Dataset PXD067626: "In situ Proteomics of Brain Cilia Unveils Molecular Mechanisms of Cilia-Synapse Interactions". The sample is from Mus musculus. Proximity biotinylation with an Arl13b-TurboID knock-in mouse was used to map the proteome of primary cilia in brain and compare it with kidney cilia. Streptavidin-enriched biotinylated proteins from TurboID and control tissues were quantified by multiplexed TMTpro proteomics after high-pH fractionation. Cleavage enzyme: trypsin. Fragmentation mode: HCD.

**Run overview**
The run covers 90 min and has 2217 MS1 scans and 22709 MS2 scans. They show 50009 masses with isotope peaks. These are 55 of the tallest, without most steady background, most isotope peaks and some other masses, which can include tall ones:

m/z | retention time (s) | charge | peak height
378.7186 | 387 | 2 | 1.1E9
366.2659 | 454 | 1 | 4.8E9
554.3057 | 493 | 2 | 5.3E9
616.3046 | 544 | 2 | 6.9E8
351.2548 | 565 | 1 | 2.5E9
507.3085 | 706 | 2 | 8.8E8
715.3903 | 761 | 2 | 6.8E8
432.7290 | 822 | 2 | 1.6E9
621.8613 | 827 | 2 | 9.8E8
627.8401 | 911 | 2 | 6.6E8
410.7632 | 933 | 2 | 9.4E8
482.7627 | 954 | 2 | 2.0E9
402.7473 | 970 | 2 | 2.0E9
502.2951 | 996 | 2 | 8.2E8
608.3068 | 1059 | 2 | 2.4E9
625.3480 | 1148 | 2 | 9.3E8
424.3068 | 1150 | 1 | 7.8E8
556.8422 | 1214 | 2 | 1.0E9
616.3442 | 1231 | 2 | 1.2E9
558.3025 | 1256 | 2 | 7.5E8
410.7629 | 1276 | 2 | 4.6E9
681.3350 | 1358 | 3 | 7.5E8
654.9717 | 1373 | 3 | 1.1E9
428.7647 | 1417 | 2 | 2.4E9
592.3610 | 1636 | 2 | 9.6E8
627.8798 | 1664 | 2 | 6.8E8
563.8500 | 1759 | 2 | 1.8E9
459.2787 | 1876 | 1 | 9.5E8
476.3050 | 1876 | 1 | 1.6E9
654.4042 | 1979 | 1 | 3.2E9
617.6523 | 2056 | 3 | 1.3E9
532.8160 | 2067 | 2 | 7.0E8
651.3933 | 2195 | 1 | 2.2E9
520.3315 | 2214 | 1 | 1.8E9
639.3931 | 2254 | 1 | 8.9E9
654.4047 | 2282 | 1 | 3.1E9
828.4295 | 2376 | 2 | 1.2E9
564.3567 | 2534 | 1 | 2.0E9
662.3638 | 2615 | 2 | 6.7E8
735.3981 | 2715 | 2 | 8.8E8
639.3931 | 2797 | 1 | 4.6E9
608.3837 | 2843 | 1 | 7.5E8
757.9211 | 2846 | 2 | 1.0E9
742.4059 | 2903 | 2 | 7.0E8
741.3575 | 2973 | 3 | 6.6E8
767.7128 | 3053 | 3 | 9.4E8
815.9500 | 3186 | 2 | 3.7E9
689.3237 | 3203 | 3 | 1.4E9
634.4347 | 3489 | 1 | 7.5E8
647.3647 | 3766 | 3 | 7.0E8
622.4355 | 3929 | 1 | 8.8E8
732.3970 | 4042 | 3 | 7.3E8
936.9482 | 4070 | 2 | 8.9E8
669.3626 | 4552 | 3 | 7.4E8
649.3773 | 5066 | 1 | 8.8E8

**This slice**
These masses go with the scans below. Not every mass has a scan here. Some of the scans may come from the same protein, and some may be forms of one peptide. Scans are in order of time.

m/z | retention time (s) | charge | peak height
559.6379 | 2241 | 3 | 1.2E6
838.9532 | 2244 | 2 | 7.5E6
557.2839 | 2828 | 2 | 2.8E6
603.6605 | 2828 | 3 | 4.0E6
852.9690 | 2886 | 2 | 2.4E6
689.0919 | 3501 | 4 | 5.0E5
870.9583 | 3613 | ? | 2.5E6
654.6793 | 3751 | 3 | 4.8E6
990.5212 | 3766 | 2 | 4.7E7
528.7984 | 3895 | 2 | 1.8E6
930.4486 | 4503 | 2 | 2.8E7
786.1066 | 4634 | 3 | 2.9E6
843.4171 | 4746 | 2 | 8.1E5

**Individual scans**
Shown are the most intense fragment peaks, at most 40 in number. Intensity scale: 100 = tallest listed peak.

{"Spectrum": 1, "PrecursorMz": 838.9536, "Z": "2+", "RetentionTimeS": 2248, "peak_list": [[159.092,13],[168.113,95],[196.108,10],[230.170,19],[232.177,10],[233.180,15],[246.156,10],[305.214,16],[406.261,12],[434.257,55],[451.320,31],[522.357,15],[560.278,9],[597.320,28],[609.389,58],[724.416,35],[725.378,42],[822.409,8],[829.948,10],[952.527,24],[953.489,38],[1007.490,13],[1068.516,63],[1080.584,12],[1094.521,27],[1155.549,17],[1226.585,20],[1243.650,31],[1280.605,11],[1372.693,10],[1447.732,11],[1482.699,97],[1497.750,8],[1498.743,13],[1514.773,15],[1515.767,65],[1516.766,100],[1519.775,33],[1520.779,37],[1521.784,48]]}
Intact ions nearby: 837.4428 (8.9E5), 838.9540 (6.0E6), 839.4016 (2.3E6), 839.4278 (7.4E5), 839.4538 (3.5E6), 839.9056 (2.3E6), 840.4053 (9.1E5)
ID: [TMTpro]-EYQLN[Deamidated]DSAK[TMTpro]
Reliability: firm
Runners-up: none
Source protein: Guanine nucleotide-binding protein G(o) subunit alpha (Gnao1, P18872)
Fragment assignments: intact tag at 305.214, a1 at 406.261, b1 at 434.257, y1 at 451.320, y2 at 522.357, b2 at 597.320, y3 at 609.389, y4 at 724.416, b3 at 725.378, y5-17 at 822.409, prec-18^2+ at 829.948, y6 at 952.527, b5 at 953.489, b6 at 1068.516, y7 at 1080.584, b7 at 1155.549, b8 at 1226.585, y8 at 1243.650

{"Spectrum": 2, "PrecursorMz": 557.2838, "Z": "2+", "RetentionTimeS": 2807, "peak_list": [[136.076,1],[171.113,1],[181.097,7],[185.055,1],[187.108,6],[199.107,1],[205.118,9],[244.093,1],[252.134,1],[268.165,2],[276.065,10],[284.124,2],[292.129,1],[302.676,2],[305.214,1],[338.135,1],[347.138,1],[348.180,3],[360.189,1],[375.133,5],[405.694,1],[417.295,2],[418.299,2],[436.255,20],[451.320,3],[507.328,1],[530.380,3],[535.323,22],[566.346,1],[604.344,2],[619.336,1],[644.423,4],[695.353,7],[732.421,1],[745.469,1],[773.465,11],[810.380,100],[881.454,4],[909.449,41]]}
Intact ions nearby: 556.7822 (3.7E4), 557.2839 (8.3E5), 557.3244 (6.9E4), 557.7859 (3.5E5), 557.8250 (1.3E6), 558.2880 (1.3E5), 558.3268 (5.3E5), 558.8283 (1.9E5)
ID: [TMTpro]-MVC[Carbamidomethyl]DVVS
Reliability: good
Runners-up: none
Source protein: Guanine nucleotide-binding protein G(o) subunit alpha (Gnao1, P18872)
Fragment assignments: y2-18 at 187.108, y2 at 205.118, internal C[Carbamidomethyl]D at 276.065, intact tag at 305.214, internal VC[Carbamidomethyl]D at 375.133, b1 at 436.255, a2 at 507.328, b2 at 535.323, b3 at 695.353, b4 at 810.380, a5 at 881.454, b5 at 909.449

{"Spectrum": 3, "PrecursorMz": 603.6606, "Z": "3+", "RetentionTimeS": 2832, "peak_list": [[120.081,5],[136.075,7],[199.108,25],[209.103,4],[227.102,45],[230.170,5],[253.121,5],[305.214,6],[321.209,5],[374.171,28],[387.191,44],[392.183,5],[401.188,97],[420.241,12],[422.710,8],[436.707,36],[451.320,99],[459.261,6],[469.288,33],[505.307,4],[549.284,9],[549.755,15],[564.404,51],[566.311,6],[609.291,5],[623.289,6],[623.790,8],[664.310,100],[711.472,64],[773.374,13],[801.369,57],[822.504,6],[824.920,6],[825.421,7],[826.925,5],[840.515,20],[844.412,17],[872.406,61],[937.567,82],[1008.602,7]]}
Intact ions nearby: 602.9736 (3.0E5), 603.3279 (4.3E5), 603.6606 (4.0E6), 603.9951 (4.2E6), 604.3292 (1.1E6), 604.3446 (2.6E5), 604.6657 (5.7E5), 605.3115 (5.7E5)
ID: [TMTpro]-DEDHAPEFIK[TMTpro]
Reliability: firm
Runners-up: none
Source protein: Actin-associated protein FAM107A (Fam107a, Q78TU8)
Fragment assignments: F immonium at 120.081, internal PE-28 at 199.108, internal HA at 209.103, internal PE at 227.102, intact tag at 305.214, internal PEF at 374.171, b4-18^2+ at 392.183, b4^2+ at 401.188, b1 at 420.241, b5^2+ at 436.707, y1 at 451.320, y5^2+ at 469.288, b2 at 549.284, b7^2+ at 549.755, y2 at 564.404, b8^2+ at 623.289, b8^2+ isotope at 623.790, b3 at 664.310, y3 at 711.472, a4 at 773.374, b4 at 801.369, y4-18 at 822.504, y4 at 840.515, a5 at 844.412, b5 at 872.406, y5 at 937.567, y6 at 1008.602

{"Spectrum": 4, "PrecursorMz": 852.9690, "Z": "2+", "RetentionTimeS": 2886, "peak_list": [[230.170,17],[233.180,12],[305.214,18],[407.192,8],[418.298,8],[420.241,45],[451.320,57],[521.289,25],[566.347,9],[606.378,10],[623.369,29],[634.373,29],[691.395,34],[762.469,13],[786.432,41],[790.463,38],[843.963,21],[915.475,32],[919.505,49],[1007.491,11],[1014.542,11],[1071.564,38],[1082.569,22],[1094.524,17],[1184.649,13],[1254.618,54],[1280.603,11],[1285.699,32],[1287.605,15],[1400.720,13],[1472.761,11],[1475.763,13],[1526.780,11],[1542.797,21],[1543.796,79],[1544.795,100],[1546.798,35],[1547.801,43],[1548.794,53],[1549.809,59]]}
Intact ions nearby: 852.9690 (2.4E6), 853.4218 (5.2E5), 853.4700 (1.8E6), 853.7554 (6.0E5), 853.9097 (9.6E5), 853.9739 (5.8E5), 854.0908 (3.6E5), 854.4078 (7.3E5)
ID: [TMTpro]-DTLGVEYGDK[TMTpro]
Reliability: firm
Runners-up: none
Source protein: Guanine nucleotide-binding protein G(o) subunit alpha (Gnao1, P18872)
Fragment assignments: intact tag at 305.214, b1 at 420.241, y1 at 451.320, b2 at 521.289, y2 at 566.347, a3 at 606.378, y3 at 623.369, b3 at 634.373, b4 at 691.395, a5 at 762.469, y4 at 786.432, b5 at 790.463, prec-18^2+ at 843.963, y5 at 915.475, b6 at 919.505, y6 at 1014.542, y7 at 1071.564, b7 at 1082.569, y8 at 1184.649, b9 at 1254.618, y9 at 1285.699

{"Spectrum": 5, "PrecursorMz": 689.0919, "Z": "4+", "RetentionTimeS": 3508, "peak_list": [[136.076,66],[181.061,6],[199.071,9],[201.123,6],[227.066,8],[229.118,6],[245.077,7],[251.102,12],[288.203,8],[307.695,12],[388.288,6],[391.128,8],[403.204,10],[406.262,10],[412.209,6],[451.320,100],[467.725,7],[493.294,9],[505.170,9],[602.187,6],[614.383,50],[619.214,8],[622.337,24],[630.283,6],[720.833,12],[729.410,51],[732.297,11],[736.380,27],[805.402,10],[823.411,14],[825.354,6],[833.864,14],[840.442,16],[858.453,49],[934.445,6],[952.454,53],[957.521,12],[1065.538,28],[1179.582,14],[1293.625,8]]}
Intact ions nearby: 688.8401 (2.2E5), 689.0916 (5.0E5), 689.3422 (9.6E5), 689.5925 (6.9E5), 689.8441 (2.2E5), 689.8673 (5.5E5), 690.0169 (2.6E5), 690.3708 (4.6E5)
ID: [TMTpro]-TSQ[Deamidated]NSELNNM[Oxidation]QDLVEDYK[TMTpro]
Reliability: fair
Runners-up: [TMTpro]-TSQN[Deamidated]SELNNM[Oxidation]QDLVEDYK[TMTpro] (speculative)
Source protein: Keratin, type II cytoskeletal 2 epidermal (KRT2, P35908, Homo sapiens) (or a close relative), a common contaminant
Fragment assignments, taking the likeliest candidate: Y immonium at 136.076, internal DL-28 at 201.123, internal ED-18 at 227.066, internal DL at 229.118, internal ED at 245.077, y2^2+ at 307.695, internal M[Oxidation]QD at 391.128, b1 at 406.262, y1 at 451.320, b2 at 493.294, internal NM[Oxidation]QD at 505.170, y2 at 614.383, b3 at 622.337, y3 at 729.410, b4 at 736.380, b5-18 at 805.402, b5 at 823.411, y4-18 at 840.442, y4 at 858.453, b6-18 at 934.445, b6 at 952.454, y5 at 957.521, b7 at 1065.538, b8 at 1179.582, b9 at 1293.625

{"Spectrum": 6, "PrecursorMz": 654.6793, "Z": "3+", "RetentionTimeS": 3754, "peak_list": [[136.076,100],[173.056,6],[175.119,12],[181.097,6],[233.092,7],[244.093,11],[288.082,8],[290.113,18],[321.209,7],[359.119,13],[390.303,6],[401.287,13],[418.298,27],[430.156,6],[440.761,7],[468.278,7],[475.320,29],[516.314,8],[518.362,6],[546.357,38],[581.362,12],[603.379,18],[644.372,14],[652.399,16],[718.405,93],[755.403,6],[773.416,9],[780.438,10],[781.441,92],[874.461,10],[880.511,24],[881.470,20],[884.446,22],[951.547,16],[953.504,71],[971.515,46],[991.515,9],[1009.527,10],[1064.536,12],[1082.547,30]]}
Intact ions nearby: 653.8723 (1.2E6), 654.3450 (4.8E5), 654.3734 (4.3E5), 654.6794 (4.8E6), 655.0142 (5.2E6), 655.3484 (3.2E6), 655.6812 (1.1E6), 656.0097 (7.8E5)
ID: [TMTpro]-IGAGDYQPT[Dehydrated]EQDILR
Reliability: tentative
Runners-up: none
Source protein: Guanine nucleotide-binding protein G(o) subunit alpha (Gnao1, P18872), if the peptide is right
Fragment assignments: Y immonium at 136.076, internal GD at 173.056, y1 at 175.119, internal PT[Dehydrated] at 181.097, internal QD at 244.093, a1 at 390.303, y3 at 401.287, b1 at 418.298, b2 at 475.320, y4 at 516.314, a3 at 518.362, b3 at 546.357, b4 at 603.379, y5 at 644.372, b5 at 718.405, y6-18 at 755.403, y6 at 773.416, b6 at 881.470, y8 at 953.504, b7-18 at 991.515, b7 at 1009.527, y9-17 at 1064.536

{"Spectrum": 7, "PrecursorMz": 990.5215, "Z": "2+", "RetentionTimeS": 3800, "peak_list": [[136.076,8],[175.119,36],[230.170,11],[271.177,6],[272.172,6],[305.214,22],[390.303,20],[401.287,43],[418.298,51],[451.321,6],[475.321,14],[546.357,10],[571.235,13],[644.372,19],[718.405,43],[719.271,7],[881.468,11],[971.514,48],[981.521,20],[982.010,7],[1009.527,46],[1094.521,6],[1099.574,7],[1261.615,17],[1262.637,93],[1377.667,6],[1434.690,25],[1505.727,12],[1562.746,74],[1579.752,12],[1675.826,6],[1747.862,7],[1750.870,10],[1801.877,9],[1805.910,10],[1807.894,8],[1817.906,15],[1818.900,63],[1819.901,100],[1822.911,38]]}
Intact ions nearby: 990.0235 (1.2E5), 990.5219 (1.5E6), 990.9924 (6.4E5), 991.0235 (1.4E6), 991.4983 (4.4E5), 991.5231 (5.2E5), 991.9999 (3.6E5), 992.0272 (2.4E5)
ID: [TMTpro]-IGAGDYQPTEQDILR
Reliability: firm
Runners-up: none
Source protein: Guanine nucleotide-binding protein G(o) subunit alpha (Gnao1, P18872)
Fragment assignments: Y immonium at 136.076, y1 at 175.119, y2-17 at 271.177, intact tag at 305.214, a1 at 390.303, y3 at 401.287, b1 at 418.298, b2 at 475.321, b3 at 546.357, internal PTEQD at 571.235, y5 at 644.372, b5 at 718.405, b6 at 881.468, y8 at 971.514, prec-18^2+ at 981.521, prec-17^2+ at 982.010, b7 at 1009.527, y9 at 1099.574, y10 at 1262.637, y11 at 1377.667, y12 at 1434.690, y13 at 1505.727, y14 at 1562.746, b12 at 1579.752, b13-17 at 1675.826, b14 at 1805.910

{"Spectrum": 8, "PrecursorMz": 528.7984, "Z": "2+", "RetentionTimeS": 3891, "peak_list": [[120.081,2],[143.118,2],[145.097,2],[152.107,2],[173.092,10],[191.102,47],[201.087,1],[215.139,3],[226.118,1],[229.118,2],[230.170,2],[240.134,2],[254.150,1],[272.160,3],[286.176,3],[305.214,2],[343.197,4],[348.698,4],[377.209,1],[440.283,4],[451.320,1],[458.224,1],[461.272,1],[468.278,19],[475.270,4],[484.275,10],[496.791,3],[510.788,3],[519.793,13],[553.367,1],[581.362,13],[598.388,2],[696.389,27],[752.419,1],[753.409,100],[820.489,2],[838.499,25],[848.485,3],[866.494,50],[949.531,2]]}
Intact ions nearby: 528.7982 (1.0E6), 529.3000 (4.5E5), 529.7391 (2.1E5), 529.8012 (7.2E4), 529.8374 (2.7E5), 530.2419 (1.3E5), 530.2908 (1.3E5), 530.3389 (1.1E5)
ID: [TMTpro]-YLDGLTA
Reliability: firm
Runners-up: none
Source protein: Keratin, type II cytoskeletal 2 epidermal (KRT2, P35908, Homo sapiens) (or a close relative), a common contaminant
Fragment assignments: y2-18 at 173.092, y2 at 191.102, internal LT at 215.139, internal LD at 229.118, internal GLT-18 at 254.150, internal GLT at 272.160, y3-18 at 286.176, intact tag at 305.214, y4-18 at 343.197, a1 at 440.283, y5-18 at 458.224, b1 at 468.278, prec-18^2+ at 519.793, a2 at 553.367, b2 at 581.362, b3 at 696.389, b4 at 753.409, a5 at 838.499, b5-18 at 848.485, b5 at 866.494, b6-18 at 949.531

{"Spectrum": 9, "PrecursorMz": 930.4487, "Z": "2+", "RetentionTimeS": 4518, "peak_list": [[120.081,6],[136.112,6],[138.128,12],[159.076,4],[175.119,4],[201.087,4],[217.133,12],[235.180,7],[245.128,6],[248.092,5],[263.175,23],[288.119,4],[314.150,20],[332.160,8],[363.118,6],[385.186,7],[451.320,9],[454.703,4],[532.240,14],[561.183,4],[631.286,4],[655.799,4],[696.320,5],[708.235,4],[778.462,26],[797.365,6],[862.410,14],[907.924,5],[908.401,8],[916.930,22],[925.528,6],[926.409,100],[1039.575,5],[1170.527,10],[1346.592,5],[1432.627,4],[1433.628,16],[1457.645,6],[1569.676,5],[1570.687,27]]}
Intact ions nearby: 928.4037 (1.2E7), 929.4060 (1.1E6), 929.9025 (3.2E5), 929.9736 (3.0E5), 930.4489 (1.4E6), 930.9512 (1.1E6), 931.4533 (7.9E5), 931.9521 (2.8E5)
ID: [TMTpro]-M[Oxidation]EDTEPFSAELLSA
Reliability: fair
Runners-up: none
Source protein: Guanine nucleotide-binding protein G(o) subunit alpha (Gnao1, P18872), if the peptide is right
Fragment assignments: F immonium at 120.081, y2-18 at 159.076, internal SAE at 288.119, internal PFS-18 at 314.150, internal PFS at 332.160, internal PFSAE at 532.240, b3 at 696.320, b4 at 797.365, b5-64 at 862.410, b5-18 at 908.401, b5 at 926.409, b7 at 1170.527, b10 at 1457.645

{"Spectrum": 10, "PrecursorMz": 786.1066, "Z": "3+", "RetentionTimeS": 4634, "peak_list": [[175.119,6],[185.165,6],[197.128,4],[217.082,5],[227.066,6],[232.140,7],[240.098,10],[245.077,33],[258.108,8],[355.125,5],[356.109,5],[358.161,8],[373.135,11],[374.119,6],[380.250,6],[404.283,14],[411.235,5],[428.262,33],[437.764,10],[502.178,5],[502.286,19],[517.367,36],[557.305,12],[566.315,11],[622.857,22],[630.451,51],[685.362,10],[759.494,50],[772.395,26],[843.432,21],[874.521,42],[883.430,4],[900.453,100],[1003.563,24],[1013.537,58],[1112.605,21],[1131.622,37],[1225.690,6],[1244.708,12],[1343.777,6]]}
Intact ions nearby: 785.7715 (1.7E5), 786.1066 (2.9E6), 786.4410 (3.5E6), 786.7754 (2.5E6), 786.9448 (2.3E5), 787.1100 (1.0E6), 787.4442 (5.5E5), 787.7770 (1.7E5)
ID: [TMTpro]-VIIEDEQLVLGASQEPVGR
Reliability: firm
Runners-up: none
Source protein: Twinfilin-2 (Twf2, Q9Z0P5)
Fragment assignments: y1 at 175.119, internal PV at 197.128, internal ED-28 at 217.082, internal ED-18 at 227.066, y2 at 232.140, internal EQ-18 at 240.098, internal ED at 245.077, internal EQ at 258.108, internal DEQ-18 at 355.125, internal EDE-18 at 356.109, internal IED at 358.161, internal DEQ at 373.135, internal EDE at 374.119, b1 at 404.283, y4-17 at 411.235, y4 at 428.262, internal EDEQ at 502.178, b2 at 517.367, y5 at 557.305, b3 at 630.451, y6 at 685.362, b4 at 759.494, y7 at 772.395, y8 at 843.432, b5 at 874.521, y9-17 at 883.430, y9 at 900.453, b6 at 1003.563, y10 at 1013.537, y11 at 1112.605, b7 at 1131.622, y12 at 1225.690, b8 at 1244.708, b9 at 1343.777

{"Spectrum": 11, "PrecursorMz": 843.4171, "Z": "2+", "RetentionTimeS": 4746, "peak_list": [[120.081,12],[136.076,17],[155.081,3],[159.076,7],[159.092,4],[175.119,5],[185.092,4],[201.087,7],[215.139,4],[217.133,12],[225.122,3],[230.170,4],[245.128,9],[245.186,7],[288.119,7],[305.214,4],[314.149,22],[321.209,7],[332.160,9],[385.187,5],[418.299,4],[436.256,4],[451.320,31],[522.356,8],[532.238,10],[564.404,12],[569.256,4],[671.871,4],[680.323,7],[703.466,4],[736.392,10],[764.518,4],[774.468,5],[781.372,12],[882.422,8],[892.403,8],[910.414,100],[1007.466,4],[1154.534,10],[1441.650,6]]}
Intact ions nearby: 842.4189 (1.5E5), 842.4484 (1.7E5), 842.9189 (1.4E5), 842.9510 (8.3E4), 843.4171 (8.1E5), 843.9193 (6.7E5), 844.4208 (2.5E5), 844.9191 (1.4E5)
ID: [TMTpro]-MEDTEPFSAELL
Reliability: firm
Runners-up: none
Source protein: Guanine nucleotide-binding protein G(o) subunit alpha (Gnao1, P18872)
Fragment assignments: F immonium at 120.081, internal SA at 159.076, internal AE at 201.087, internal PF-28 at 217.133, internal PF at 245.128, y2 at 245.186, internal SAE at 288.119, intact tag at 305.214, internal PFS-18 at 314.149, internal PFS at 332.160, b1 at 436.256, internal PFSAE at 532.238, b3 at 680.323, b4 at 781.372, a5 at 882.422, b5-18 at 892.403, b5 at 910.414, b6 at 1007.466, b7 at 1154.534, b10 at 1441.650

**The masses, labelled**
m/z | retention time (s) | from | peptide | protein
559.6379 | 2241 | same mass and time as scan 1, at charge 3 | [TMTpro]-EYQLN[Deamidated]DSAK[TMTpro] | Gnao1
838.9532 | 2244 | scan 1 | [TMTpro]-EYQLN[Deamidated]DSAK[TMTpro] | Gnao1
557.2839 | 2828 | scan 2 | [TMTpro]-MVC[Carbamidomethyl]DVVS | Gnao1
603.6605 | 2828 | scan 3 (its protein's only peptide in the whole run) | [TMTpro]-DEDHAPEFIK[TMTpro] | Fam107a (rests on one peptide)
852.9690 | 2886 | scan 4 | [TMTpro]-DTLGVEYGDK[TMTpro] | Gnao1
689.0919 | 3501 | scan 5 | [TMTpro]-TSQ[Deamidated]NSELNNM[Oxidation]QDLVEDYK[TMTpro] (site uncertain) | KRT2 of Homo sapiens (or a close relative), a contaminant
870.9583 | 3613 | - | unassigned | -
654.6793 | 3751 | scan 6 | [TMTpro]-IGAGDYQPT[Dehydrated]EQDILR (uncertain) | Gnao1, if the peptide is right
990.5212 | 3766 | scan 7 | [TMTpro]-IGAGDYQPTEQDILR | Gnao1
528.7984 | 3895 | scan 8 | [TMTpro]-YLDGLTA | KRT2 of Homo sapiens (or a close relative), a contaminant
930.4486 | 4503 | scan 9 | [TMTpro]-M[Oxidation]EDTEPFSAELLSA (uncertain) | Gnao1, if the peptide is right
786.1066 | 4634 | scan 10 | [TMTpro]-VIIEDEQLVLGASQEPVGR | Twf2
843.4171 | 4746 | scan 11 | [TMTpro]-MEDTEPFSAELL | Gnao1

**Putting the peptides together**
- Scans 1, 2, 4, 7 and 11: 5 peptides of Guanine nucleotide-binding protein G(o) subunit alpha (Gnao1, P18872). These scans cover residues 89-98, 106-112, 114-125, 146-154 and 163-177 of its 354 residues. Scans 6 and 9 may belong here too.
- Scans 5 and 8: 2 peptides of Keratin, type II cytoskeletal 2 epidermal (KRT2, P35908, Homo sapiens), a common contaminant. These scans cover residues 239-245 and 248-265 of its 639 residues.